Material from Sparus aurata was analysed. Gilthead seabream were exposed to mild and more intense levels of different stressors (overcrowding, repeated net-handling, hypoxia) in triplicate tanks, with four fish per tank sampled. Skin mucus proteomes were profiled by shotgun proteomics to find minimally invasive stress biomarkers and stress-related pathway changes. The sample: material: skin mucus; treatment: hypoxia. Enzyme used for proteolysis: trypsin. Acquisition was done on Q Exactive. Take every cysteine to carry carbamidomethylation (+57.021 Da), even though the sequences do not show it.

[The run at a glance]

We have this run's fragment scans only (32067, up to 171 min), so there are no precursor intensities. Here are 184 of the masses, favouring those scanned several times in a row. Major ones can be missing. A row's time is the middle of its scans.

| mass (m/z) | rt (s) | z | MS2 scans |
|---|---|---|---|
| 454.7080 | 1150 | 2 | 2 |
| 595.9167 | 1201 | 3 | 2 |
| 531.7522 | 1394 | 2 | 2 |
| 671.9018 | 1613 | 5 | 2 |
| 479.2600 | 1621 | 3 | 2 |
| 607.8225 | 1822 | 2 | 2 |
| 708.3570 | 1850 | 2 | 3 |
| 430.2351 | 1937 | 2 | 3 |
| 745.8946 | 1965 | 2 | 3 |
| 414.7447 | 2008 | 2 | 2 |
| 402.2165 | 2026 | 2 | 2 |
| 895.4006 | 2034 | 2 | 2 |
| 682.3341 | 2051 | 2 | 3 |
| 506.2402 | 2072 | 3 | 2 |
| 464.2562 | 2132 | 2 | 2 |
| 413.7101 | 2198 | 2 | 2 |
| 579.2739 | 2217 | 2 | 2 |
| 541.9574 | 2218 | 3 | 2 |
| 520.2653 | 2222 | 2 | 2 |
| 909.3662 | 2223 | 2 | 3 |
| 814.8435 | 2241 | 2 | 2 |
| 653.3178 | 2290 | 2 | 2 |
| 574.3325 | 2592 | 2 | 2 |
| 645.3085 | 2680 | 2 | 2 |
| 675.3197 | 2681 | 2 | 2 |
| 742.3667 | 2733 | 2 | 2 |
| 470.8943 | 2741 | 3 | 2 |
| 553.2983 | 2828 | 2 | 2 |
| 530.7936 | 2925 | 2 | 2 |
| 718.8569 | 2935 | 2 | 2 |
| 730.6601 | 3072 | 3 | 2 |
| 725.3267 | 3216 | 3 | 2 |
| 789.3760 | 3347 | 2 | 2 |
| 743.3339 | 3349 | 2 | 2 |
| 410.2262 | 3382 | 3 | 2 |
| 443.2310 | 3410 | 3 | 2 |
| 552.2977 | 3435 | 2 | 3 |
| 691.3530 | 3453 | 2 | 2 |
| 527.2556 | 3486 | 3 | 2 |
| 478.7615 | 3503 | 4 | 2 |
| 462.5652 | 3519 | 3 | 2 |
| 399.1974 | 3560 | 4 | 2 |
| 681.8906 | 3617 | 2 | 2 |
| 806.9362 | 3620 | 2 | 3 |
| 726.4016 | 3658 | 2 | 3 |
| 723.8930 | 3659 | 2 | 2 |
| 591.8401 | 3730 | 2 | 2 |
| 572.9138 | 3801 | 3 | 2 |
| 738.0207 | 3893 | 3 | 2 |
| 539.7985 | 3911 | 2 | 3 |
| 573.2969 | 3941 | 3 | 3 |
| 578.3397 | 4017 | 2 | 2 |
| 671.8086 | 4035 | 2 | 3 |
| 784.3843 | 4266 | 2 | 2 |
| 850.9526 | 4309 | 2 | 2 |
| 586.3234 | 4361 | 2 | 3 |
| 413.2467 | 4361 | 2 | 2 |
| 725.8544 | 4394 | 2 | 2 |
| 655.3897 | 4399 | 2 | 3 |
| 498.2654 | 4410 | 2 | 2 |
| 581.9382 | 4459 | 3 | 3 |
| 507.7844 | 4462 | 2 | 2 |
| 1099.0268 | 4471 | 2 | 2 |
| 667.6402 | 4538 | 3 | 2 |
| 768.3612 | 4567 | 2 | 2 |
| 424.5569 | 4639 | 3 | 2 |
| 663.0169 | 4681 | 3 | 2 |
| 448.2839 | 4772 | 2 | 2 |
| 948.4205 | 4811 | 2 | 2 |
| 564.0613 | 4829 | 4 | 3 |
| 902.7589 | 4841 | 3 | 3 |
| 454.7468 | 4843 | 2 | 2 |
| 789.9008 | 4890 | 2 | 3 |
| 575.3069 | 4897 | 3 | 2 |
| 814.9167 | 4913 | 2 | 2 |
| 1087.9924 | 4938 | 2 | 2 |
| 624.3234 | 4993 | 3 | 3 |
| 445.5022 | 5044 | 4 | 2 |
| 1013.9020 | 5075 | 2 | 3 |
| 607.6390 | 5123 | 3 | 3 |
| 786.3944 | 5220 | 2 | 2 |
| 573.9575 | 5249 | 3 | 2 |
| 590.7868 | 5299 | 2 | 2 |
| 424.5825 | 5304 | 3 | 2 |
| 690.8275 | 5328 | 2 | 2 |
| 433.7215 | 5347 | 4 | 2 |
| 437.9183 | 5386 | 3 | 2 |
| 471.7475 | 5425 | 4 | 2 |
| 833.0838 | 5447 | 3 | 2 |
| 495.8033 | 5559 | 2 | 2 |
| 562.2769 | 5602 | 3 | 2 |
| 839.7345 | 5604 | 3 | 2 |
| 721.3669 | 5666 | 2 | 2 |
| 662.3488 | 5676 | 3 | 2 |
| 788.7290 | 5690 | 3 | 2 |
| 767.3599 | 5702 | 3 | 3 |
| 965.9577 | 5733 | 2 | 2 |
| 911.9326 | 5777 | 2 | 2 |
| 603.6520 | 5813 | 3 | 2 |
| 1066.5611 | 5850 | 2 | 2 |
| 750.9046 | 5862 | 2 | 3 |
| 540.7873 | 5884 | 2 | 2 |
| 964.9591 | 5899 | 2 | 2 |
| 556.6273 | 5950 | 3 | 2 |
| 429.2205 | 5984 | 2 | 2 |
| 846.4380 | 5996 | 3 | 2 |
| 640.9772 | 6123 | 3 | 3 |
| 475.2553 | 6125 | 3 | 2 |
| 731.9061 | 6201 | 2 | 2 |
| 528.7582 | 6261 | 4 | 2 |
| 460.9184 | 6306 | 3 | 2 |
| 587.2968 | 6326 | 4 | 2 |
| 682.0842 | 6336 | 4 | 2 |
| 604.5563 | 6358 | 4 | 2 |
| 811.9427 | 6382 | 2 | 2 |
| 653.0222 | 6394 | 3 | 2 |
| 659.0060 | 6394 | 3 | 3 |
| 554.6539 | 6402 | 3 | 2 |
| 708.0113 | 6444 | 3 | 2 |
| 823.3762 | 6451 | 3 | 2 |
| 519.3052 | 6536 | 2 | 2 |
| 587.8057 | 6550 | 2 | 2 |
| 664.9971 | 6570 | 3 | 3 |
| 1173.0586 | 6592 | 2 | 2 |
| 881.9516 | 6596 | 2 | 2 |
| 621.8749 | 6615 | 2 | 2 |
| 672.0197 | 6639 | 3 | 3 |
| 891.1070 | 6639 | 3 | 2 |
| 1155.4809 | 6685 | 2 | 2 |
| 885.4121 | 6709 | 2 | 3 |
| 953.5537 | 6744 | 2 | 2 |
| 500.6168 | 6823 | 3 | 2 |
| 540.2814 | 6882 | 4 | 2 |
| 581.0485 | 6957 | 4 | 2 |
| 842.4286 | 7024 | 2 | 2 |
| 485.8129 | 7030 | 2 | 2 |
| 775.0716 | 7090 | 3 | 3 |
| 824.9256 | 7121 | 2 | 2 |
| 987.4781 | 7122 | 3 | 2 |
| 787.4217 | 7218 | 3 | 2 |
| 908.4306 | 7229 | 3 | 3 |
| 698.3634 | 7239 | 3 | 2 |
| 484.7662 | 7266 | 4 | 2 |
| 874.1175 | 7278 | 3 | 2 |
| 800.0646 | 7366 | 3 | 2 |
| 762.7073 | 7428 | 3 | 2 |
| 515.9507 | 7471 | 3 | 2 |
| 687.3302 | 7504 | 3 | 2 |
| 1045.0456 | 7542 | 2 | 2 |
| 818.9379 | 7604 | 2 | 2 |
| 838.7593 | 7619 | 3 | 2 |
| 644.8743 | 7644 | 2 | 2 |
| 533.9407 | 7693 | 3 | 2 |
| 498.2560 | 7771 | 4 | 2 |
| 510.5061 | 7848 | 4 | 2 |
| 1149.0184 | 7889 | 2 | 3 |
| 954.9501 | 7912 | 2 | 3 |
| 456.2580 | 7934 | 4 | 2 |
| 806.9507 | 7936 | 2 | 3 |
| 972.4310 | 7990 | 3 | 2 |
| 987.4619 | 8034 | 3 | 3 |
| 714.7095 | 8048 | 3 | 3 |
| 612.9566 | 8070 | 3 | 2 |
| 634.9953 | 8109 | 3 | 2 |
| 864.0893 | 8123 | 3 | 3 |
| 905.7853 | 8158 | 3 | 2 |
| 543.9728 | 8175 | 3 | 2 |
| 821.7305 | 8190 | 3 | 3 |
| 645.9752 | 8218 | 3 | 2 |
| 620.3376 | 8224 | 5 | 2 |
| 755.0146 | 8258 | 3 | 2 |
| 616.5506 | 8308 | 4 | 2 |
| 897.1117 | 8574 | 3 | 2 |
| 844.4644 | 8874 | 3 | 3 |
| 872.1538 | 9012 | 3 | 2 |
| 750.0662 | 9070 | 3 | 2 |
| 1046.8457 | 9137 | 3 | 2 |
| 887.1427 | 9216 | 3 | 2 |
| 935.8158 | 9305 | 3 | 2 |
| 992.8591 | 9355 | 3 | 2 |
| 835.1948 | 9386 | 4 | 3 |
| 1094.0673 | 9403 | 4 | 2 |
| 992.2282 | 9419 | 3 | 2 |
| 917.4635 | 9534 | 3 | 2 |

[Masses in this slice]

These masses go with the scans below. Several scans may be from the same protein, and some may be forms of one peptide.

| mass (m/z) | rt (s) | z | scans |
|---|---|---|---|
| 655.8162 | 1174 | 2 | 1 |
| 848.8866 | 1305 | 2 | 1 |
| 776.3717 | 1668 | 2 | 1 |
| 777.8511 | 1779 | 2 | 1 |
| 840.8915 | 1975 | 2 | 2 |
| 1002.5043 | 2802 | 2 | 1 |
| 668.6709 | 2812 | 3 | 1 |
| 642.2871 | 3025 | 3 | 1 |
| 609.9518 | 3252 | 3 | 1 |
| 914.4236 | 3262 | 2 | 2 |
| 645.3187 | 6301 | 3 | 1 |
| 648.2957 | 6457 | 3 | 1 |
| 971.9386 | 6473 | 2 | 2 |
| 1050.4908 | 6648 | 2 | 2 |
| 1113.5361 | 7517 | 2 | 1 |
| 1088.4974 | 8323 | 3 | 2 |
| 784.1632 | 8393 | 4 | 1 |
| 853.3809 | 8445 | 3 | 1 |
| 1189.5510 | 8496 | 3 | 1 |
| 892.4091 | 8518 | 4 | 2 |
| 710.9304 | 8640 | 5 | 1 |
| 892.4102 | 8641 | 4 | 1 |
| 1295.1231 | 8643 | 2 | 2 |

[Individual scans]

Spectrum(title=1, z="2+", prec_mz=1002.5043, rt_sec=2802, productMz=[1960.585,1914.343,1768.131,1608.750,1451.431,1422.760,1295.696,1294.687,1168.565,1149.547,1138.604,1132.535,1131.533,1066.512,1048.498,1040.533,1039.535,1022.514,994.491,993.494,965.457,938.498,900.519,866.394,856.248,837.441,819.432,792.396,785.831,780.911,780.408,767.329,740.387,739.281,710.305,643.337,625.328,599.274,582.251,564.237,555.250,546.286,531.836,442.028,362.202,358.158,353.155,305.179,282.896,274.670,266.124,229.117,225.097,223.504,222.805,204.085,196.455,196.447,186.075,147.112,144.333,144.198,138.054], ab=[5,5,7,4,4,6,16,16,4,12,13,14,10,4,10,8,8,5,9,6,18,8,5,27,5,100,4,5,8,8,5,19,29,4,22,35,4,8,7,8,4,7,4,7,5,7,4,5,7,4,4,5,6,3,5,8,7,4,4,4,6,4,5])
Call: [Acetyl]-SVESHQGVVTTPPPPSGGTK (near certain, 99%)
Identified fragments: 147.11 y(1); 225.10 int(SH); 229.12 b(2); 266.12 int(HQ); 305.18 y(3); 353.16 int(SHQ); 358.16 b(3); 362.20 y(4); 546.29 y(6); 564.24 b(5)-H2O; 582.25 b(5); 625.33 y(7)-H2O; 643.34 y(7); 710.31 b(6); 740.39 y(8); 767.33 b(7); 780.41 y(16)++; 780.91 y(16)++ iso1; 819.43 y(9)-H2O; 837.44 y(9); 866.39 b(8); 938.50 y(10); 965.46 b(9); 993.49 p-H2O++; 1022.51 y(11)-NH3; 1039.54 y(11); 1040.53 y(11) iso1; 1048.50 b(10)-H2O; 1066.51 b(10); 1138.60 y(12); 1149.55 b(11)-H2O; 1294.69 y(14); 1295.70 y(14) iso1; 1422.76 y(15)

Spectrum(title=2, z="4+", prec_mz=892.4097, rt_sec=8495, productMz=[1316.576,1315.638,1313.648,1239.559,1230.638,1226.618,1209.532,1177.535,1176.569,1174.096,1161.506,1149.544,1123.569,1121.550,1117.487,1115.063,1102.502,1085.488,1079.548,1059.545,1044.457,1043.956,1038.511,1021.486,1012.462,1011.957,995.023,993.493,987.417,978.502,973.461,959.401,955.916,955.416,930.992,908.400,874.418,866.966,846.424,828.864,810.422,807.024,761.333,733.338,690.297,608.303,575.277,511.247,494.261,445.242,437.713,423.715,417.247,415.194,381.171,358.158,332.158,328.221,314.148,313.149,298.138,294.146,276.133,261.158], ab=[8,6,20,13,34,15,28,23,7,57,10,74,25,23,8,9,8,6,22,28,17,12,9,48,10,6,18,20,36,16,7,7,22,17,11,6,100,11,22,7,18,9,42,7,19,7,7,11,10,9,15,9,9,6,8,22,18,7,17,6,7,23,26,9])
Call: FRCPEALFQPSFLGMESCGIHETTYNSIM[Oxidation]K (near certain, 99%)
Identified fragments: 261.16 int(LF); 276.13 int(FQ); 294.15 y(2); 298.14 int(PEA); 313.15 int(QPS); 314.15 int(PSF-H2O); 332.16 int(PSF); 381.17 b(6)++; 437.71 b(7)++; 445.24 int(PSFL); 494.26 y(4); 511.25 b(8)++; 575.28 b(9)++; 608.30 y(5); 690.30 b(5); 733.34 a(6); 761.33 b(6); 828.86 y(14)++; 846.42 a(7); 874.42 b(7); 955.42 y(17)-CH4SO++; 955.92 y(17)-CH4SO++ iso1; 973.46 y(8); 987.42 y(17)++; 993.49 a(8); 1011.96 y(18)-CH4SO++; 1012.46 y(18)-CH4SO++ iso1; 1021.49 b(8); 1043.96 y(18)++; 1044.46 y(18)++ iso1; 1085.49 y(19)-CH4SO++; 1102.50 y(9); 1117.49 y(19)++; 1121.55 a(9); 1149.54 b(9); 1177.54 y(21)-CH4SO++; 1209.53 y(21)++; 1239.56 y(10)

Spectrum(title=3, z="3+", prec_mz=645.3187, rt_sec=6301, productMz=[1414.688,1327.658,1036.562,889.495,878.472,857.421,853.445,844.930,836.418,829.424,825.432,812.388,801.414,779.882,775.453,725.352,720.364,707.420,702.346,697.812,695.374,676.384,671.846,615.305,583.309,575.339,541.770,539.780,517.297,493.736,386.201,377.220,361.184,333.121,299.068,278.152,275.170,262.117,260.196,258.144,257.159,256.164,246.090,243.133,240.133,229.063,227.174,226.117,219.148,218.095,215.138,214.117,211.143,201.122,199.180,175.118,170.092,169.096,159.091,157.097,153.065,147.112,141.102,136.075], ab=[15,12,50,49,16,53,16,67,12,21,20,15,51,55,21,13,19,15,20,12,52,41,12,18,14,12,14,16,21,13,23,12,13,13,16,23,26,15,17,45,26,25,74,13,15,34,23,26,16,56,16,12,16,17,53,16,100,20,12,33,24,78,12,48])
Call: NMSPDLRQDFNVLEQK (very likely, 90%)
Identified fragments: 147.11 y(1); 218.10 a(2); 229.06 b(2)-NH3; 246.09 b(2); 257.16 y(2)-H2O; 258.14 y(2)-NH3; 275.17 y(2); 333.12 b(3); 361.18 int(FNV); 386.20 y(3)-H2O; 517.30 y(4); 695.37 y(11)++; 725.35 int(PDLRQD); 801.41 y(13)++; 836.42 y(14)-NH3++; 844.93 y(14)++

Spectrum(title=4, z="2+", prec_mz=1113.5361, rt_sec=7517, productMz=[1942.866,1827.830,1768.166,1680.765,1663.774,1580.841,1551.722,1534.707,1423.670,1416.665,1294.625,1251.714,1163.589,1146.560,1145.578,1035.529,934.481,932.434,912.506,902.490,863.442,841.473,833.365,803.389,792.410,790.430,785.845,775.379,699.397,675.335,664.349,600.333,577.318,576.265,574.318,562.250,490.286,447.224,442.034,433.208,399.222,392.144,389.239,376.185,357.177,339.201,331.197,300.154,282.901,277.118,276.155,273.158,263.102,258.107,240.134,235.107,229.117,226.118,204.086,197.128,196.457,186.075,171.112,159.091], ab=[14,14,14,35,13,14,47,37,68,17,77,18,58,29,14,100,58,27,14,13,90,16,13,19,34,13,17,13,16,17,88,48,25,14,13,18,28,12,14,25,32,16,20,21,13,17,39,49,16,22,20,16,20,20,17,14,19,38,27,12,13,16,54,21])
Call: VALDFEQEMQTAAQSSTLEK (near certain, 99%)
Identified fragments: 171.11 b(2); 229.12 int(LD); 235.11 int(DF-CO); 258.11 int(EQ); 263.10 int(DF); 276.16 y(2); 277.12 int(FE); 300.15 int(ALD); 376.19 int(LDF); 389.24 y(3); 392.14 int(DFE); 399.22 b(4); 447.22 int(ALDF); 490.29 y(4); 577.32 y(5); 664.35 y(6); 675.34 b(6); 775.38 y(7)-NH3; 792.41 y(7); 803.39 b(7); 863.44 y(8); 932.43 b(8); 934.48 y(9); 1035.53 y(10); 1145.58 y(11)-H2O; 1146.56 y(11)-NH3; 1163.59 y(11); 1294.63 y(12); 1423.67 y(13); 1534.71 y(14)-NH3; 1551.72 y(14); 1680.77 y(15); 1827.83 y(16); 1942.87 y(17)

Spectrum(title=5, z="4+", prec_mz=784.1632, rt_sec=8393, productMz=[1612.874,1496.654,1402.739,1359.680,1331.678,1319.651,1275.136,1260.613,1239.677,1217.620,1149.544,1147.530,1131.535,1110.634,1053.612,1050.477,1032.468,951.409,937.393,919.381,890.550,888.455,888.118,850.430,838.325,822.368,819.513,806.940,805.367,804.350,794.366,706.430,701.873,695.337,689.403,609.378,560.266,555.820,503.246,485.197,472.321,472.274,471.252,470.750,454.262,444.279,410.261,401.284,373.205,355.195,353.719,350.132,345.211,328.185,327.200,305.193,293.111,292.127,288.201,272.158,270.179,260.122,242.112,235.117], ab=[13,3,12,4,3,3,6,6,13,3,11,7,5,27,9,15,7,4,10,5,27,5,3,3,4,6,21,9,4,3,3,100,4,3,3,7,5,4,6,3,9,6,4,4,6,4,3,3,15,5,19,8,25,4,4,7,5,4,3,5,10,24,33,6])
Call: TTGIVLDS[Dehydrated]GDGVSHTVPIYEGYALPHAILR (toss-up, 40%); or TTGIVLDSGDGVS[Dehydrated]HTVPIYEGYALPHAILR (toss-up, 40%); or something else (long shot, 20%)
Too few site-determining ions to place the modification firmly.
Identified fragments for the leading candidate: 235.12 int(PH); 242.11 b(3)-H2O; 260.12 b(3); 270.18 int(GIV); 272.16 int(TGI); 288.20 y(2); 292.13 int(GYA); 293.11 int(YE); 305.19 y(5)++; 328.19 int(VLD); 345.21 a(4); 350.13 int(YEG); 353.72 y(6)++; 355.20 b(4)-H2O; 373.21 b(4); 401.28 y(3); 410.26 y(7)++; 444.28 a(5); 454.26 b(5)-H2O; 472.27 b(5); 472.32 y(4); 503.25 int(PIYE); 555.82 y(10)++; 560.27 int(PIYEG); 609.38 y(5); 689.40 y(6)-NH3; 701.87 y(12)++; 706.43 y(6); 806.94 y(14)++; 819.51 y(7); 850.43 y(24)+++; 890.55 y(8); 1053.61 y(9); 1110.63 y(10); 1217.62 y(23)++; 1239.68 y(11); 1275.14 y(24)++; 1402.74 y(12); 1612.87 y(14)

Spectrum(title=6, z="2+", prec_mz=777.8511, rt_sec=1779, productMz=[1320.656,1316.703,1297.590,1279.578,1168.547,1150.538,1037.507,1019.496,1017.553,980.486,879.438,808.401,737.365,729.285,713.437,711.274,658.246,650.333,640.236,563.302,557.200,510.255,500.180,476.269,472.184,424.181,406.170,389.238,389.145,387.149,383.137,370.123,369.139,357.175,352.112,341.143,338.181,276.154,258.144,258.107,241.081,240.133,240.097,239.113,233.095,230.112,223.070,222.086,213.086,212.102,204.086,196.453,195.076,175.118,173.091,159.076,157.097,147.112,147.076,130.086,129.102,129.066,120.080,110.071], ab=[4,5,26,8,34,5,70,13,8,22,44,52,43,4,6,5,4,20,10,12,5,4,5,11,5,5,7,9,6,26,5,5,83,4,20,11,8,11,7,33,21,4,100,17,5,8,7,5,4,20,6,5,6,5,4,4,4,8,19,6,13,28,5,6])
Call: EQEMGTAASSSSLEK (near certain, 99%)
Identified fragments: 129.10 y(1)-H2O; 130.09 y(1)-NH3; 147.11 y(1); 159.08 int(GT); 173.09 int(TA); 230.11 a(2); 240.10 b(2)-H2O; 241.08 b(2)-NH3; 258.11 b(2); 258.14 y(2)-H2O; 276.15 y(2); 369.14 b(3)-H2O; 370.12 b(3)-NH3; 387.15 b(3); 389.15 int(QEM); 389.24 y(3); 476.27 y(4); 500.18 b(4)-H2O; 510.26 y(11)-H2O++; 557.20 b(5)-H2O; 563.30 y(5); 650.33 y(6); 658.25 b(6)-H2O; 729.29 b(7)-H2O; 737.37 y(7); 808.40 y(8); 879.44 y(9); 980.49 y(10); 1019.50 y(11)-H2O; 1037.51 y(11); 1150.54 y(12)-H2O; 1168.55 y(12); 1279.58 y(13)-H2O; 1297.59 y(13)

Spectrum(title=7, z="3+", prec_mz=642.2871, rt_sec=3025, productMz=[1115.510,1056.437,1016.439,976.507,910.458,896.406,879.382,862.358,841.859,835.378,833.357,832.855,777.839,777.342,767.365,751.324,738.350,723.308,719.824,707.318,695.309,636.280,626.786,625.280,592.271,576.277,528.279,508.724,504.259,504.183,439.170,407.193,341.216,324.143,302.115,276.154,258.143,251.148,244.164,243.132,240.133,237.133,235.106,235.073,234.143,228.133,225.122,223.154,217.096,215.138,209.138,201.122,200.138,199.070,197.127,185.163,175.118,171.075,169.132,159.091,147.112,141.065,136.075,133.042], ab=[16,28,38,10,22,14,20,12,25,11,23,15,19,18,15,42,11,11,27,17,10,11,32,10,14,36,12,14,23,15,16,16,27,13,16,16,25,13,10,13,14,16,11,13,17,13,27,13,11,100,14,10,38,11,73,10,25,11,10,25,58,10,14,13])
Call: ELEDWHVHQSEQMEK (near certain, 99%)
Identified fragments: 147.11 y(1); 159.09 immonium W; 209.14 int(HV-CO); 215.14 a(2); 225.12 b(2)-H2O; 237.13 int(HV); 243.13 b(2); 258.14 y(2)-H2O; 276.15 y(2); 324.14 int(WH); 407.19 y(3); 439.17 int(DWH); 508.72 y(8)++; 626.79 y(10)++; 636.28 p-H2O+++; 719.82 y(11)++; 751.32 y(6); 777.34 y(12)++; 777.84 y(12)++ iso1; 832.86 y(13)-H2O++; 833.36 y(13)-H2O++ iso1; 841.86 y(13)++; 862.36 y(7)-NH3; 879.38 y(7); 1016.44 y(8); 1115.51 y(9)

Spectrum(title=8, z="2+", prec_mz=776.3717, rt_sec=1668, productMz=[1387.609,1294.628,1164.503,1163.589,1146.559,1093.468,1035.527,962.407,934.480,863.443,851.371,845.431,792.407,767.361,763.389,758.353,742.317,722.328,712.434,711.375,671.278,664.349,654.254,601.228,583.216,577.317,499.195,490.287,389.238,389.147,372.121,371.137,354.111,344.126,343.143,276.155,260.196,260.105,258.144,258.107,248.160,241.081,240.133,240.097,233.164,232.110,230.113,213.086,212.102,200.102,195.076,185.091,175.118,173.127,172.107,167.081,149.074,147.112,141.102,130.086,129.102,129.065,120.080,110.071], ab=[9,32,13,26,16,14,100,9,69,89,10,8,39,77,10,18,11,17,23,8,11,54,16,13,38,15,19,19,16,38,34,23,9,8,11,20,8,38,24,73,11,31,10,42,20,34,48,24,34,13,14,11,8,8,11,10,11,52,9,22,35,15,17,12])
Relative to scan 4, the neutral mass is about 674.33 Da lighter. Recurring here: that scan's y(5), y(6), y(7), y(8), y(9), y(10), y(11) and y(12). Moved by the same mass: that scan's b(8) to 258.11 (b(2) here).
Call: QEMQTAAQSSTLEK (near certain, 99%)
Identified fragments: 129.10 y(1)-H2O; 130.09 y(1)-NH3; 147.11 y(1); 172.11 int(AQ-CO); 200.10 int(AQ); 230.11 a(2); 232.11 int(MQ-CO); 240.10 b(2)-H2O; 241.08 b(2)-NH3; 258.11 b(2); 258.14 y(2)-H2O; 260.11 int(MQ); 276.16 y(2); 371.14 b(3)-H2O; 372.12 b(3)-NH3; 389.15 b(3); 389.24 y(3); 490.29 y(4); 499.20 b(4)-H2O; 577.32 y(5); 601.23 b(5)-NH3; 664.35 y(6); 671.28 b(6)-H2O; 742.32 b(7)-H2O; 767.36 p-H2O++; 792.41 y(7); 845.43 y(8)-H2O; 863.44 y(8); 934.48 y(9); 1035.53 y(10); 1146.56 y(11)-NH3; 1163.59 y(11); 1294.63 y(12); 1387.61 b(13)-H2O

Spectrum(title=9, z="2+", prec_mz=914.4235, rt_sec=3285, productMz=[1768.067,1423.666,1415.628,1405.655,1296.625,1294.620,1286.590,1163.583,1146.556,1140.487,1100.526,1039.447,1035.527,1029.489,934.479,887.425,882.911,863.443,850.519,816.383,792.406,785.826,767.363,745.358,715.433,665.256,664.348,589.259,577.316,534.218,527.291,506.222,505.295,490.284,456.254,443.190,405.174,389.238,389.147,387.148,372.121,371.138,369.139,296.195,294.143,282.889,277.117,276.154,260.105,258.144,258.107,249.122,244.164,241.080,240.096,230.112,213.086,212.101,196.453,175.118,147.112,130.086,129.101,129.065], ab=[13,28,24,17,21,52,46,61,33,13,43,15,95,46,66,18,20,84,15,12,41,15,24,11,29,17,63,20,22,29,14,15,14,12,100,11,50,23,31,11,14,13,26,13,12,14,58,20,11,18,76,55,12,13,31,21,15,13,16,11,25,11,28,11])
Relative to scan 8, the neutral mass is about 276.10 Da heavier. The peaks in common include that scan's y(5), y(6), y(7), y(8), y(9), y(10), y(11) and y(12). Moved by the same mass: scan 8's b(2) to 534.22 (b(4) here), b(3) to 665.26 (b(5) here).
Call: FEQEMQTAAQSSTLEK (near certain, 99%)
Identified fragments: 129.10 y(1)-H2O; 130.09 y(1)-NH3; 147.11 y(1); 212.10 int(QT-H2O); 230.11 int(QT); 240.10 int(EQ-H2O); 249.12 a(2); 258.11 int(EQ); 258.14 y(2)-H2O; 260.11 int(MQ); 276.15 y(2); 277.12 b(2); 369.14 int(EQE-H2O); 371.14 int(QEM-H2O); 387.15 int(EQE); 389.15 int(QEM); 389.24 y(3); 405.17 b(3); 490.28 y(4); 506.22 a(4); 534.22 b(4); 577.32 y(5); 664.35 y(6); 665.26 b(5); 767.36 y(14)-H2O++; 792.41 y(7); 863.44 y(8); 934.48 y(9); 1035.53 y(10); 1146.56 y(11)-NH3; 1163.58 y(11); 1294.62 y(12); 1405.66 y(13)-H2O; 1423.67 y(13)

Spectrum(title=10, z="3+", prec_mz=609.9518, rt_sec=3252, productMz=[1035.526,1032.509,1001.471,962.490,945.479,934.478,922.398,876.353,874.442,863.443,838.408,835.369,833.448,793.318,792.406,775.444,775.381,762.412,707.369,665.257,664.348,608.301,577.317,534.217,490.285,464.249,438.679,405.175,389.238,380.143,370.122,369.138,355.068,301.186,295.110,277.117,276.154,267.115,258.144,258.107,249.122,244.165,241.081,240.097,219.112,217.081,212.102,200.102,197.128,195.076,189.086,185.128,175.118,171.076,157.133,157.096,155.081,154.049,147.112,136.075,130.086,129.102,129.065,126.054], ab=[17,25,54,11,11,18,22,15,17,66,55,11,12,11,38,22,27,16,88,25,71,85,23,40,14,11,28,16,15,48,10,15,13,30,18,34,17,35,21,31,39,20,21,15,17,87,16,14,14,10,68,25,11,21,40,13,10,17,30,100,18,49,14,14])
The same neutral mass as scan 9, at another charge. Shared peaks include scan 9's y(3), y(4), y(5), y(6), y(7), y(8), y(9) and y(10).
Call: FEQEMQTAAQSSTLEK (near certain, 99%)
Identified fragments: 129.10 y(1)-H2O; 130.09 y(1)-NH3; 147.11 y(1); 249.12 a(2); 258.14 y(2)-H2O; 276.15 y(2); 277.12 b(2); 389.24 y(3); 405.18 b(3); 490.29 y(4); 534.22 b(4); 577.32 y(5); 664.35 y(6); 665.26 b(5); 775.38 y(7)-NH3; 792.41 y(7); 793.32 b(6); 863.44 y(8); 876.35 b(7)-H2O; 934.48 y(9); 1035.53 y(10)

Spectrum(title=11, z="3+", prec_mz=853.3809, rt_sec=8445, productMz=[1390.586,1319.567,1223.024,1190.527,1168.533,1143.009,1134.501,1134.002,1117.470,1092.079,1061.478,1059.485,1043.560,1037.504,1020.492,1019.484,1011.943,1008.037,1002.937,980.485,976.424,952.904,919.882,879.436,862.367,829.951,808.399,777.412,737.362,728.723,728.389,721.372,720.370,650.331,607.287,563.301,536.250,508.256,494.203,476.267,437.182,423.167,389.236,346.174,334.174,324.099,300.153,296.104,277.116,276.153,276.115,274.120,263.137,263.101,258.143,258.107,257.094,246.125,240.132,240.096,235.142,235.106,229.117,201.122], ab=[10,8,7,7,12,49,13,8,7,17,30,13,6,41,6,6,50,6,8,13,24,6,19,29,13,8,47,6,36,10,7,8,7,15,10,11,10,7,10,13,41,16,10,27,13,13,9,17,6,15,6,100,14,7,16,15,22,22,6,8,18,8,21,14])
Compared with scan 6, the neutral mass is about 1003.43 Da heavier. The peaks in common include scan 6's y(5), y(6), y(7), y(8), y(9), y(10), y(11) and y(12). Moved by the same mass: that scan's b(3) to 1390.59 (b(11) here).
Call: LCYVALDFEQEMGTAASSSSLEK, carrying a sodium ion in place of a proton (+21.982 Da) at an undetermined site (very likely, 90%)
Identified fragments: 201.12 int(SL); 229.12 int(LD); 235.11 int(DF-CO); 235.14 int(YV-CO); 240.10 int(EQ-H2O); 246.13 a(2); 258.11 int(EQ); 258.14 y(2)-H2O; 263.10 int(DF); 263.14 int(YV); 274.12 b(2); 276.15 y(2); 277.12 int(FE); 296.10 int(CY-CO); 300.15 int(ALD); 324.10 int(CY); 334.17 int(YVA); 389.24 y(3); 423.17 int(CYV); 437.18 b(3); 476.27 y(4); 494.20 int(CYVA); 508.26 a(4); 536.25 b(4); 563.30 y(5); 607.29 b(5); 650.33 y(6); 720.37 b(6); 737.36 y(7); 808.40 y(8); 862.37 y(16)++; 879.44 y(9); 919.88 y(17)++; 976.42 y(18)++; 980.49 y(10); 1002.94 y(19)-H2O++; 1011.94 y(19)++; 1019.48 y(11)-H2O; 1020.49 y(11)-H2O iso1; 1037.50 y(11); 1061.48 y(20)++; 1134.00 y(21)-H2O++; 1134.50 y(21)-NH3++; 1143.01 y(21)++; 1168.53 y(12); 1223.02 y(22)++; 1319.57 y(13); 1390.59 b(11)

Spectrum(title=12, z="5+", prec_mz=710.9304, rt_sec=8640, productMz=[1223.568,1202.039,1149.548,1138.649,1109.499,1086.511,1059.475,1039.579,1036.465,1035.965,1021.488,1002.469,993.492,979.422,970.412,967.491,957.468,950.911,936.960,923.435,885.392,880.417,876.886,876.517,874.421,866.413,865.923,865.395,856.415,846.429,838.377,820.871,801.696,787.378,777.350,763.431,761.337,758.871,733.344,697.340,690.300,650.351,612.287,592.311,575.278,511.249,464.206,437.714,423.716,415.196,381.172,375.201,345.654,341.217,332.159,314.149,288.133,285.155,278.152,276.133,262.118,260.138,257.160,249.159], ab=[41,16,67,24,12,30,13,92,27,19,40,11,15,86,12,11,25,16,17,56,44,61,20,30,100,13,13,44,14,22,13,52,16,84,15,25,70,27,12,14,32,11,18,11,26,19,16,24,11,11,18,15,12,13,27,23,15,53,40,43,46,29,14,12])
Compared with scan 2, the neutral mass is about 15.99 Da lighter. Shared peaks include that scan's b(6), b(6)++, b(7), b(7)++, b(8), b(8)++, b(9) and b(9)++. Shifted by that mass: that scan's y(2) to 278.15, y(5) to 592.31, y(8) to 957.47, y(9) to 1086.51, y(10) to 1223.57.
Call: FRCPEALFQPSFLGMESCGIHETTYNSIMK (near certain, 98%)
Identified fragments: 276.13 int(FQ); 278.15 y(2); 314.15 int(PSF-H2O); 332.16 int(PSF); 345.65 b(5)++; 381.17 b(6)++; 437.71 b(7)++; 464.21 b(3); 511.25 b(8)++; 575.28 b(9)++; 592.31 y(5); 612.29 y(10)++; 690.30 b(5); 697.34 y(12)++; 733.34 a(6); 761.34 b(6); 777.35 y(13)++; 820.87 y(14)++; 846.43 a(7); 856.42 y(7); 865.40 b(22)+++; 874.42 b(7); 876.89 y(15)-NH3++; 885.39 y(15)++; 950.91 y(16)++; 957.47 y(8); 970.41 y(17)-H2O++; 979.42 y(17)++; 993.49 a(8); 1021.49 b(8); 1035.97 y(18)++; 1036.47 y(18)++ iso1; 1086.51 y(9); 1109.50 y(19)++; 1149.55 b(9); 1223.57 y(10)

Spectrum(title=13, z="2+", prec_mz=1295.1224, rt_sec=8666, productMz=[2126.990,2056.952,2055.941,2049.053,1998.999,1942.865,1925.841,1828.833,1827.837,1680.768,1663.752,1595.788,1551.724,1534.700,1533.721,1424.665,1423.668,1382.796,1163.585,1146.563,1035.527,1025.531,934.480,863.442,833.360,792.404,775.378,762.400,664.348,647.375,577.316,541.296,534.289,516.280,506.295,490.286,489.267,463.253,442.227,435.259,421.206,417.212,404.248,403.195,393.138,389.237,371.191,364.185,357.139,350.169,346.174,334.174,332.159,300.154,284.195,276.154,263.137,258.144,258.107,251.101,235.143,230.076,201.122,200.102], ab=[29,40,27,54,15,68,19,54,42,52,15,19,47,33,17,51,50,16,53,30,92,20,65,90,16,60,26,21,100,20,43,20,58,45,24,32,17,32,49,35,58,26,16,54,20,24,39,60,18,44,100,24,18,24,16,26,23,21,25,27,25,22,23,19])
Relative to scan 4, the neutral mass is about 363.17 Da heavier. Recurring here: scan 4's y(9), y(10), y(11), y(13), y(14), y(15), y(16) and y(17). Shifted by that mass: that scan's b(2) to 534.29 (b(5) here), b(4) to 762.40 (b(7) here).
Call: LSYVALDFEQEMQTAAQSSTLEK (near certain, 99%)
Identified fragments: 200.10 int(AQ); 201.12 b(2); 235.14 int(YV-CO); 251.10 int(SY); 258.11 int(EQ); 258.14 y(2)-H2O; 263.14 int(YV); 276.15 y(2); 284.20 int(VAL); 300.15 int(ALD); 332.16 int(SYV-H2O); 334.17 int(YVA); 346.17 b(3)-H2O; 350.17 int(SYV); 364.19 b(3); 389.24 y(3); 421.21 int(SYVA); 435.26 a(4); 463.25 b(4); 490.29 y(4); 506.30 a(5); 516.28 b(5)-H2O; 534.29 b(5); 577.32 y(5); 647.38 b(6); 664.35 y(6); 762.40 b(7); 775.38 y(7)-NH3; 792.40 y(7); 863.44 y(8); 934.48 y(9); 1035.53 y(10); 1146.56 y(11)-NH3; 1163.59 y(11); 1423.67 y(13); 1424.67 y(13) iso1; 1533.72 y(14)-H2O; 1534.70 y(14)-NH3; 1551.72 y(14); 1663.75 y(15)-NH3; 1680.77 y(15); 1827.84 y(16); 1828.83 y(16) iso1; 1925.84 y(17)-NH3; 1942.87 y(17); 2055.94 y(18); 2056.95 y(18) iso1; 2126.99 y(19)

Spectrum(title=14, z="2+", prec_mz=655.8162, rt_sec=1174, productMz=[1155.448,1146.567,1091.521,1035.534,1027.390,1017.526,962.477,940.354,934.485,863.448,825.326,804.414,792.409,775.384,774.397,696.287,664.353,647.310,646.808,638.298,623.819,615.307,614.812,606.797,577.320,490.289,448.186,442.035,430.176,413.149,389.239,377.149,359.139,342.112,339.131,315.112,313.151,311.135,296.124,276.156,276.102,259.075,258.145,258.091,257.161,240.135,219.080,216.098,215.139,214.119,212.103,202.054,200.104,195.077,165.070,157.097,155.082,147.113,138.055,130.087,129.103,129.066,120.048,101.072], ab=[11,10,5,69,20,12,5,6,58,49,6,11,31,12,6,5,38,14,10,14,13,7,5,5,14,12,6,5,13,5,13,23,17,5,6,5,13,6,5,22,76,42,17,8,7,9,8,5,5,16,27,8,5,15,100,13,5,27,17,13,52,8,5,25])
Against scan 8, the neutral mass is about 241.11 Da lighter. The peaks in common include that scan's y(3), y(4), y(5), y(6), y(7), y(8), y(9) and y(10).
Call: M[Oxidation]QTAAQSSTLEK (near certain, 99%)
Identified fragments: 101.07 immonium Q; 120.05 a(1); 129.10 y(1)-H2O; 130.09 y(1)-NH3; 147.11 y(1); 200.10 int(AQ); 212.10 b(2)-CH4SO; 215.14 int(TL); 216.10 int(QS); 258.09 b(2)-H2O; 258.15 y(2)-H2O; 259.08 b(2)-NH3; 276.10 b(2); 276.16 y(2); 313.15 b(3)-CH4SO; 359.14 b(3)-H2O; 377.15 b(3); 389.24 y(3); 430.18 b(4)-H2O; 448.19 b(4); 490.29 y(4); 577.32 y(5); 623.82 p-CH4SO++; 646.81 p-H2O++; 647.31 p-NH3++; 664.35 y(6); 774.40 y(7)-H2O; 775.38 y(7)-NH3; 792.41 y(7); 863.45 y(8); 934.49 y(9); 1017.53 y(10)-H2O; 1035.53 y(10); 1146.57 y(11)-NH3

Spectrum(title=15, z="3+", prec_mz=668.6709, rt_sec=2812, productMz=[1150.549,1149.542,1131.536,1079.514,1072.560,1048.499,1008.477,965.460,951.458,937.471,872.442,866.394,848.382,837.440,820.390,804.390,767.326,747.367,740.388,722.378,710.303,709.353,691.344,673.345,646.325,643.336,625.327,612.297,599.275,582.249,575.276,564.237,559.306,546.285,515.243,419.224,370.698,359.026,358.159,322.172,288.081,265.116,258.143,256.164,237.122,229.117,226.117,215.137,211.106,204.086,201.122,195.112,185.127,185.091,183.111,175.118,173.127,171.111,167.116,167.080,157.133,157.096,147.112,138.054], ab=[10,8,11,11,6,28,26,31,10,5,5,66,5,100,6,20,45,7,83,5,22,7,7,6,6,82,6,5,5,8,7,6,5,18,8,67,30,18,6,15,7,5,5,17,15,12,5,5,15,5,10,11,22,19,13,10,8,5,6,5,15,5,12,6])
Same neutral mass as scan 1, in a different charge state and at about the same time. The peaks in common include that scan's b(7), b(8), b(9), y(1), y(6), y(7), y(8) and y(9).
Call: [Acetyl]-SVESHQGVVTTPPPPSGGTK (near certain, 99%)
Identified fragments: 147.11 y(1); 157.10 int(GV); 167.08 int(PS-H2O); 167.12 int(PP-CO); 185.09 int(PS); 195.11 int(PP); 201.12 a(2); 211.11 b(2)-H2O; 229.12 b(2); 256.16 int(GVV); 322.17 y(7)++; 358.16 b(3); 370.70 y(8)++; 419.22 y(9)++; 546.29 y(6); 564.24 b(5)-H2O; 575.28 b(11)-H2O++; 582.25 b(5); 625.33 y(7)-H2O; 643.34 y(7); 710.30 b(6); 722.38 y(8)-H2O; 740.39 y(8); 767.33 b(7); 837.44 y(9); 848.38 b(8)-H2O; 866.39 b(8); 937.47 a(9); 965.46 b(9); 1048.50 b(10)-H2O; 1149.54 b(11)-H2O; 1150.55 b(11)-H2O iso1

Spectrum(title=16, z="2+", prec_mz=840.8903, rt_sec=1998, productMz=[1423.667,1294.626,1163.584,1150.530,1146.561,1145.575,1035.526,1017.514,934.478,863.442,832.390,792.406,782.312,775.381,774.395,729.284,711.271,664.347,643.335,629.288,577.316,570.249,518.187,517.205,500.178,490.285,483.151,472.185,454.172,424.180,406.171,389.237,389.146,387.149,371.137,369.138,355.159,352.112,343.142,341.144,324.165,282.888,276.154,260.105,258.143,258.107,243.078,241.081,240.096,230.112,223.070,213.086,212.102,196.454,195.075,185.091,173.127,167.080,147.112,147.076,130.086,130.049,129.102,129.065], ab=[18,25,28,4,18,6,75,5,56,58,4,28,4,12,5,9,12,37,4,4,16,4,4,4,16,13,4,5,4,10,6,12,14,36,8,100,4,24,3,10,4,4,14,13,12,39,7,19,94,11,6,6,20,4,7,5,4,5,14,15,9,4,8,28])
Compared with scan 8, this peptide measures about 129.04 Da heavier. Recurring here: that scan's y(5), y(6), y(7), y(8), y(9), y(10), y(11) and y(12). Shifted by that mass: that scan's b(2) to 387.15 (b(3) here), b(3) to 518.19 (b(4) here).
Call: EQEMQTAAQSSTLEK (near certain, 99%)
Identified fragments: 129.10 y(1)-H2O; 130.09 y(1)-NH3; 147.11 y(1); 230.11 a(2); 240.10 b(2)-H2O; 241.08 b(2)-NH3; 258.11 b(2); 258.14 y(2)-H2O; 260.11 int(MQ); 276.15 y(2); 369.14 b(3)-H2O; 371.14 int(QEM-H2O); 387.15 b(3); 389.15 int(QEM); 389.24 y(3); 490.29 y(4); 500.18 b(4)-H2O; 517.21 int(QEMQ); 518.19 b(4); 577.32 y(5); 664.35 y(6); 729.28 b(6)-H2O; 774.40 y(7)-H2O; 775.38 y(7)-NH3; 792.41 y(7); 863.44 y(8); 934.48 y(9); 1017.51 y(10)-H2O; 1035.53 y(10); 1145.58 y(11)-H2O; 1146.56 y(11)-NH3; 1163.58 y(11); 1294.63 y(12); 1423.67 y(13)

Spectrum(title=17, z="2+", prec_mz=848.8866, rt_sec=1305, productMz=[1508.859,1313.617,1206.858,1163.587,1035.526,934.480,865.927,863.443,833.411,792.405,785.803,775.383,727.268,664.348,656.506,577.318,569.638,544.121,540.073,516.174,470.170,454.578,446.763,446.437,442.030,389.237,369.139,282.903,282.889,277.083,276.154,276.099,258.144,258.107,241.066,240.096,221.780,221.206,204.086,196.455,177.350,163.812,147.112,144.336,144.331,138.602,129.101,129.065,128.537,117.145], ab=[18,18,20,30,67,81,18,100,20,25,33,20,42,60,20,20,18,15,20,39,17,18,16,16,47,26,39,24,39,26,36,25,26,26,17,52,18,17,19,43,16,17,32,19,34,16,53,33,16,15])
Against scan 16, the neutral mass is about 15.99 Da heavier. Shared peaks include that scan's y(3), y(5), y(6), y(7), y(8), y(9), y(10) and y(11).
Call: EQEM[Oxidation]QTAAQSSTLEK (near certain, 99%)
Identified fragments: 129.10 y(1)-H2O; 147.11 y(1); 240.10 b(2)-H2O; 258.11 b(2); 258.14 y(2)-H2O; 276.10 int(M[Oxidation]Q); 276.15 y(2); 277.08 int(EM[Oxidation]); 369.14 b(3)-H2O; 389.24 y(3); 516.17 b(4)-H2O; 577.32 y(5); 664.35 y(6); 775.38 y(7)-NH3; 792.41 y(7); 863.44 y(8); 934.48 y(9); 1035.53 y(10); 1163.59 y(11)

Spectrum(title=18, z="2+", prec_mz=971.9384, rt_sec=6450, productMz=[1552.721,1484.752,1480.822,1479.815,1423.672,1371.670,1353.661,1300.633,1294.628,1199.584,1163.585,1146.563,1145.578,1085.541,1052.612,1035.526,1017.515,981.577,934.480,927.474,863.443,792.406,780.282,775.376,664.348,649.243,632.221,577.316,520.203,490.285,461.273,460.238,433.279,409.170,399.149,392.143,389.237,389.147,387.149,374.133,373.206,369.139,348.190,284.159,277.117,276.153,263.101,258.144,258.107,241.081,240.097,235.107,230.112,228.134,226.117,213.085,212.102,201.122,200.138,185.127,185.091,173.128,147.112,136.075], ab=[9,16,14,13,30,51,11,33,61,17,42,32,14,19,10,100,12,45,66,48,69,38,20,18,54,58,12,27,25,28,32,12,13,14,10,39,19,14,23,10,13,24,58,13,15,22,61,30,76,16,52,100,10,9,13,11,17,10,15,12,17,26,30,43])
Compared with scan 10, this peptide measures about 115.03 Da heavier. The peaks in common include that scan's y(3), y(4), y(5), y(6), y(7), y(8), y(9) and y(10). Shifted by that mass: scan 10's b(2) to 392.14 (b(3) here), b(3) to 520.20 (b(4) here), b(4) to 649.24 (b(5) here), b(5) to 780.28 (b(6) here).
Call: DFEQEMQTAAQSSTLEK (near certain, 99%)
Identified fragments: 147.11 y(1); 212.10 int(QT-H2O); 230.11 int(QT); 235.11 a(2); 240.10 int(EQ-H2O); 258.11 int(EQ); 258.14 y(2)-H2O; 263.10 b(2); 276.15 y(2); 277.12 int(FE); 369.14 int(EQE-H2O); 374.13 b(3)-H2O; 387.15 int(EQE); 389.15 int(QEM); 389.24 y(3); 392.14 b(3); 490.29 y(4); 520.20 b(4); 577.32 y(5); 632.22 b(5)-NH3; 649.24 b(5); 664.35 y(6); 775.38 y(7)-NH3; 780.28 b(6); 792.41 y(7); 863.44 y(8); 934.48 y(9); 1017.52 y(10)-H2O; 1035.53 y(10); 1145.58 y(11)-H2O; 1146.56 y(11)-NH3; 1163.59 y(11); 1294.63 y(12); 1423.67 y(13)

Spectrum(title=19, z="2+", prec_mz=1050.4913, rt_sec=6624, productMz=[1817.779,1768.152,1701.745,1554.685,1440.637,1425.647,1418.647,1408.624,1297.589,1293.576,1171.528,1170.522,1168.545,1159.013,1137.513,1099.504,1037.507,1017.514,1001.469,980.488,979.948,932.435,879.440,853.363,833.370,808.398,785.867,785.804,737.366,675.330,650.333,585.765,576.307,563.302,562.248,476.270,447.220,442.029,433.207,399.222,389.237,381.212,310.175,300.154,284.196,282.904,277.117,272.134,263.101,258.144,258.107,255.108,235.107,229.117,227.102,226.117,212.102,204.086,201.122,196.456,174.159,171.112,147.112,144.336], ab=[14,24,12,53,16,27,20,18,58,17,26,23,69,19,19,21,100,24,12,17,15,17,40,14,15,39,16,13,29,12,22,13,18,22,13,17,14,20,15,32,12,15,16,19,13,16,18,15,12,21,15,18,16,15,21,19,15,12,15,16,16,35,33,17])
Relative to scan 6, the neutral mass is about 545.28 Da heavier. The peaks in common include scan 6's y(6), y(7), y(8), y(9), y(10), y(11), y(12) and y(13). Moved by the same mass: that scan's b(3) to 932.44 (b(8) here).
Call: VALDFEQEMGTAASSSSLEK (near certain, 99%)
Identified fragments: 147.11 y(1); 171.11 b(2); 201.12 int(SL); 229.12 int(LD); 235.11 int(DF-CO); 258.11 int(EQ); 258.14 y(2)-H2O; 263.10 int(DF); 277.12 int(FE); 284.20 b(3); 300.15 int(ALD); 381.21 b(4)-H2O; 389.24 y(3); 399.22 b(4); 447.22 int(ALDF); 476.27 y(4); 563.30 y(5); 650.33 y(6); 675.33 b(6); 737.37 y(7); 808.40 y(8); 879.44 y(9); 932.44 b(8); 980.49 y(10); 1037.51 y(11); 1168.55 y(12); 1297.59 y(13); 1408.62 y(14)-NH3; 1425.65 y(14); 1554.69 y(15); 1701.75 y(16)

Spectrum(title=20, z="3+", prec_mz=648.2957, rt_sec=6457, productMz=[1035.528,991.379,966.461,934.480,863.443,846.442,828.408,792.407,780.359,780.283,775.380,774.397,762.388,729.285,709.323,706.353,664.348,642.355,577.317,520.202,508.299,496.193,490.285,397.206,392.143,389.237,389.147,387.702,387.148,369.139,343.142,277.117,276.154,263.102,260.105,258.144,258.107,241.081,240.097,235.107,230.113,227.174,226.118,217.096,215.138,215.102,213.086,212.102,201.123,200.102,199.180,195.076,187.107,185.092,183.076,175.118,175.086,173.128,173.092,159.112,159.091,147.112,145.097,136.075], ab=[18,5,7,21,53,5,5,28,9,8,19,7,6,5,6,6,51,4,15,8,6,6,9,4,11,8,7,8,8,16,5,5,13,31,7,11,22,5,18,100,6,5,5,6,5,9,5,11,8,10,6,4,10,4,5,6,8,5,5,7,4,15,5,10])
Same neutral mass as scan 18, at another charge and at about the same time. The peaks in common include scan 18's y(3), y(4), y(5), y(6), y(7), y(8), y(9) and y(10).
Call: DFEQEMQTAAQSSTLEK (near certain, 99%)
Identified fragments: 145.10 int(TA-CO); 147.11 y(1); 173.09 int(TA); 200.10 int(AQ); 212.10 int(QT-H2O); 215.14 int(TL); 230.11 int(QT); 235.11 a(2); 240.10 int(EQ-H2O); 258.11 int(EQ); 258.14 y(2)-H2O; 260.11 int(MQ); 263.10 b(2); 276.15 y(2); 277.12 int(FE); 369.14 int(EQE-H2O); 387.15 int(EQE); 387.70 y(7)-H2O++; 389.15 int(QEM); 389.24 y(3); 392.14 b(3); 490.29 y(4); 520.20 b(4); 577.32 y(5); 664.35 y(6); 774.40 y(7)-H2O; 775.38 y(7)-NH3; 780.28 b(6); 792.41 y(7); 863.44 y(8); 934.48 y(9); 991.38 b(8)-H2O; 1035.53 y(10)

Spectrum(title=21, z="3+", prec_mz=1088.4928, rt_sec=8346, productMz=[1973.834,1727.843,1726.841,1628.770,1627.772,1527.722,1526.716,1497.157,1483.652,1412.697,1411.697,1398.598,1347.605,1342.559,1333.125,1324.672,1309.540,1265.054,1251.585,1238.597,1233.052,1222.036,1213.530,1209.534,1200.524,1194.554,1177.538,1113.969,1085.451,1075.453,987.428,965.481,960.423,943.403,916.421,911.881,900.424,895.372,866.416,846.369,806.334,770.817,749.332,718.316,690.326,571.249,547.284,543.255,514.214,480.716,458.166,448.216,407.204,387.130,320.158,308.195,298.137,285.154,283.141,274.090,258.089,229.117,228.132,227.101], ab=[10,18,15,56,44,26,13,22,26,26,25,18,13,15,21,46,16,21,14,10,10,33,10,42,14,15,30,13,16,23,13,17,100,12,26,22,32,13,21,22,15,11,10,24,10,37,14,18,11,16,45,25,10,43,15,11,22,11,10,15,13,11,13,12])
Compared with scan 2, the neutral mass is about 303.15 Da lighter. Recurring here: scan 2's y(17)++ and y(21)++. Shifted by that mass: that scan's b(8) to 718.32 (b(6) here).
Call: CPEALFQPSFLGMESCGIHETTYNSIM[Oxidation]K (toss-up, 50%); or CPEALFQPSFLGM[Oxidation]ESCGIHETTYNSIMK (toss-up, 40%)
Too few site-determining ions to place the modification firmly.
Identified fragments for the leading candidate: 258.09 b(2); 298.14 int(PEA); 387.13 b(3); 458.17 b(4); 543.26 a(5); 571.25 b(5); 690.33 a(6); 718.32 b(6); 846.37 b(7); 987.43 y(17)++; 1177.54 b(10); 1200.52 y(21)-H2O++; 1209.53 y(21)++; 1265.05 y(22)-NH3++; 1973.83 y(17)

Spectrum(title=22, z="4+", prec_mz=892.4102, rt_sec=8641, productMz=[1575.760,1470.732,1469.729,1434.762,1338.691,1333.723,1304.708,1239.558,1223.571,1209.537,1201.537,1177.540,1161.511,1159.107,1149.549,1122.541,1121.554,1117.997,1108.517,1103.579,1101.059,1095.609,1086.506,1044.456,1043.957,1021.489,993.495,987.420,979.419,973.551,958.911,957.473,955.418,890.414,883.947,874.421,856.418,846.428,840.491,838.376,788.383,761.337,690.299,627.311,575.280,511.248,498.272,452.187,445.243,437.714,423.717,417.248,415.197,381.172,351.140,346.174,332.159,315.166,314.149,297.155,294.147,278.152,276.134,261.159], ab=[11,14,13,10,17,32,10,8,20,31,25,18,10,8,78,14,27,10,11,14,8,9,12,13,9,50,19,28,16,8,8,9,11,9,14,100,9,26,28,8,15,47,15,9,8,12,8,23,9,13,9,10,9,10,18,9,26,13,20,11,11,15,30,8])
The same precursor as scan 2, but 2 min later. A modification may sit on another residue here, which would move the fragments between the two sites. Recurring here: that scan's b(7)++, b(8), b(8)++, b(9), b(9)++, y(17)++, y(18)++ and y(21)++.
Call: FRCPEALFQPSFLGM[Oxidation]ESCGIHETTYNSIMK (very likely, 90%)
Identified fragments: 261.16 int(LF); 276.13 int(FQ); 278.15 y(2); 297.16 int(NSI-H2O); 314.15 int(PSF-H2O); 315.17 int(NSI); 332.16 int(PSF); 381.17 b(6)++; 437.71 b(7)++; 445.24 int(PSFL); 511.25 b(8)++; 575.28 b(9)++; 690.30 b(5); 761.34 b(6); 788.38 b(13)-H2O++; 846.43 a(7); 856.42 y(7); 874.42 b(7); 890.41 b(15)-H2O++; 955.42 y(17)-CH4SO++; 957.47 y(8); 958.91 y(16)++; 987.42 y(17)++; 993.50 a(8); 1021.49 b(8); 1043.96 y(18)++; 1044.46 y(18)++ iso1; 1086.51 y(9); 1121.55 a(9); 1149.55 b(9); 1177.54 y(21)-CH4SO++; 1209.54 y(21)++; 1223.57 y(10); 1575.76 b(13)-H2O

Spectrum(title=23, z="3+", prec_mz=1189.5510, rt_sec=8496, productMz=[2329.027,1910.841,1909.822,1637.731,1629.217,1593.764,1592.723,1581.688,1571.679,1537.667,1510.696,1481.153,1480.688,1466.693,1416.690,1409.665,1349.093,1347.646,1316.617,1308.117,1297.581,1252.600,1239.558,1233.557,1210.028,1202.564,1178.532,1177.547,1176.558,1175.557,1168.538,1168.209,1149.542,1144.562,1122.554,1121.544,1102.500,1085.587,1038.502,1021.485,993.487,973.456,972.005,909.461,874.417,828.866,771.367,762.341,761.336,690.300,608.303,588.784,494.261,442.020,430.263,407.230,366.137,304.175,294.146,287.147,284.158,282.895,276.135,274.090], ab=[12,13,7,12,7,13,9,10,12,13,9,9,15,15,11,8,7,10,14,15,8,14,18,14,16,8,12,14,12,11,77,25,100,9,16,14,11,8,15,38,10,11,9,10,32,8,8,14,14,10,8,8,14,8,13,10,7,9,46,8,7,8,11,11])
Same neutral mass as scan 22, in a different charge state, but 2 min earlier. A modification may sit on another residue here, which would move the fragments between the two sites. Shared peaks include that scan's b(5), b(6), b(7), b(8) and b(9).
Call: FRCPEALFQPSFLGMESCGIHETTYNSIM[Oxidation]K (near certain, 99%)
Identified fragments: 276.14 y(2)-H2O; 287.15 b(2)-NH3; 294.15 y(2); 304.18 b(2); 407.23 y(3); 430.26 y(4)-CH4SO; 494.26 y(4); 608.30 y(5); 690.30 b(5); 761.34 b(6); 771.37 y(6); 828.87 y(14)++; 874.42 b(7); 909.46 y(8)-CH4SO; 973.46 y(8); 993.49 a(8); 1021.49 b(8); 1038.50 y(9)-CH4SO; 1102.50 y(9); 1121.54 a(9); 1122.55 a(9) iso1; 1149.54 b(9); 1168.21 p-CH4SO+++; 1168.54 p-CH4SO+++ iso1; 1175.56 y(10)-CH4SO; 1176.56 y(10)-CH4SO iso1; 1239.56 y(10); 1297.58 b(22)++; 1409.67 y(12); 1480.69 b(12); 1571.68 b(27)-H2O++; 1592.72 y(14)-CH4SO; 1593.76 b(13); 1909.82 y(17)-CH4SO; 1910.84 y(17)-CH4SO iso1

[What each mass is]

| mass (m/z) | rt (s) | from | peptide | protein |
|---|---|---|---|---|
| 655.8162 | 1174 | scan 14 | M[Oxidation]QTAAQSSTLEK | Actin, non-muscle 6.2 (A0A671UDE5) |
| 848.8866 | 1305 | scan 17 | EQEM[Oxidation]QTAAQSSTLEK | Actin, non-muscle 6.2 (A0A671UDE5) |
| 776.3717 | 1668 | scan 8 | QEMQTAAQSSTLEK | Actin, non-muscle 6.2 (A0A671UDE5) |
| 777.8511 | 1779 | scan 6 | EQEMGTAASSSSLEK | a variant or close relative of Actin, non-muscle 6.2 (A0A671UDE5) |
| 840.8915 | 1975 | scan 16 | EQEMQTAAQSSTLEK | Actin, non-muscle 6.2 (A0A671UDE5) |
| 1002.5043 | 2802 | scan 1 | [Acetyl]-SVESHQGVVTTPPPPSGGTK | ADD3 |
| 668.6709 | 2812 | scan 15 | [Acetyl]-SVESHQGVVTTPPPPSGGTK | ADD3 |
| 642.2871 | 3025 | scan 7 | ELEDWHVHQSEQMEK | CLTB |
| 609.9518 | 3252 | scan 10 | FEQEMQTAAQSSTLEK | Actin, non-muscle 6.2 (A0A671UDE5) |
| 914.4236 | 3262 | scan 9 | FEQEMQTAAQSSTLEK | Actin, non-muscle 6.2 (A0A671UDE5) |
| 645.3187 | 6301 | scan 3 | NMSPDLRQDFNVLEQK | ADD3 |
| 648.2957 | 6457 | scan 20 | DFEQEMQTAAQSSTLEK | Actin, non-muscle 6.2 (A0A671UDE5) |
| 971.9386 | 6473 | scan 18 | DFEQEMQTAAQSSTLEK | Actin, non-muscle 6.2 (A0A671UDE5) |
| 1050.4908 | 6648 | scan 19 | VALDFEQEMGTAASSSSLEK | a variant or close relative of Actin, non-muscle 6.2 (A0A671UDE5) |
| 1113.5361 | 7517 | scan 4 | VALDFEQEMQTAAQSSTLEK | Actin, non-muscle 6.2 (A0A671UDE5) |
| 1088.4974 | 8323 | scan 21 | CPEALFQPSFLGMESCGIHETTYNSIM[Oxidation]K (site uncertain) | a variant or close relative of Actin, non-muscle 6.2 (A0A671UDE5) |
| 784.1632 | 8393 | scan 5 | TTGIVLDS[Dehydrated]GDGVSHTVPIYEGYALPHAILR (only a guess) | Actin, non-muscle 6.2 (A0A671UDE5), if the peptide is right |
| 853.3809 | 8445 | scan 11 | LCYVALDFEQEMGTAASSSSLEK with a sodium ion in place of a proton (+21.982 Da); the site is not settled | a variant or close relative of Actin, non-muscle 6.2 (A0A671UDE5) |
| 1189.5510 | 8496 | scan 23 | FRCPEALFQPSFLGMESCGIHETTYNSIM[Oxidation]K | a variant or close relative of Actin, non-muscle 6.2 (A0A671UDE5) |
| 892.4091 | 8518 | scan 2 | FRCPEALFQPSFLGMESCGIHETTYNSIM[Oxidation]K | a variant or close relative of Actin, non-muscle 6.2 (A0A671UDE5) |
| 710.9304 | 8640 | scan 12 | FRCPEALFQPSFLGMESCGIHETTYNSIMK | a variant or close relative of Actin, non-muscle 6.2 (A0A671UDE5) |
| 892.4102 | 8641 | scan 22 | FRCPEALFQPSFLGM[Oxidation]ESCGIHETTYNSIMK | a variant or close relative of Actin, non-muscle 6.2 (A0A671UDE5) |
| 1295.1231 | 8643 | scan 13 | LSYVALDFEQEMQTAAQSSTLEK | Actin, non-muscle 6.2 (A0A671UDE5) |

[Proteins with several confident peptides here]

- Scans 1, 3 and 15: 2 peptides of Adducin 3 (gamma) a (ADD3, A0A671W637). These scans cover residues 2-21 and 40-55 of its 684 residues.
- Scans 2, 4, 6, 8, 9, 10, 11, 12, 13, 14, 16, 17, 18, 19, 20, 21, 22 and 23: 12 peptides of Actin, non-muscle 6.2 (LOC115581364, A0A671UDE5) or of its close relatives. Scan 5 may belong here too.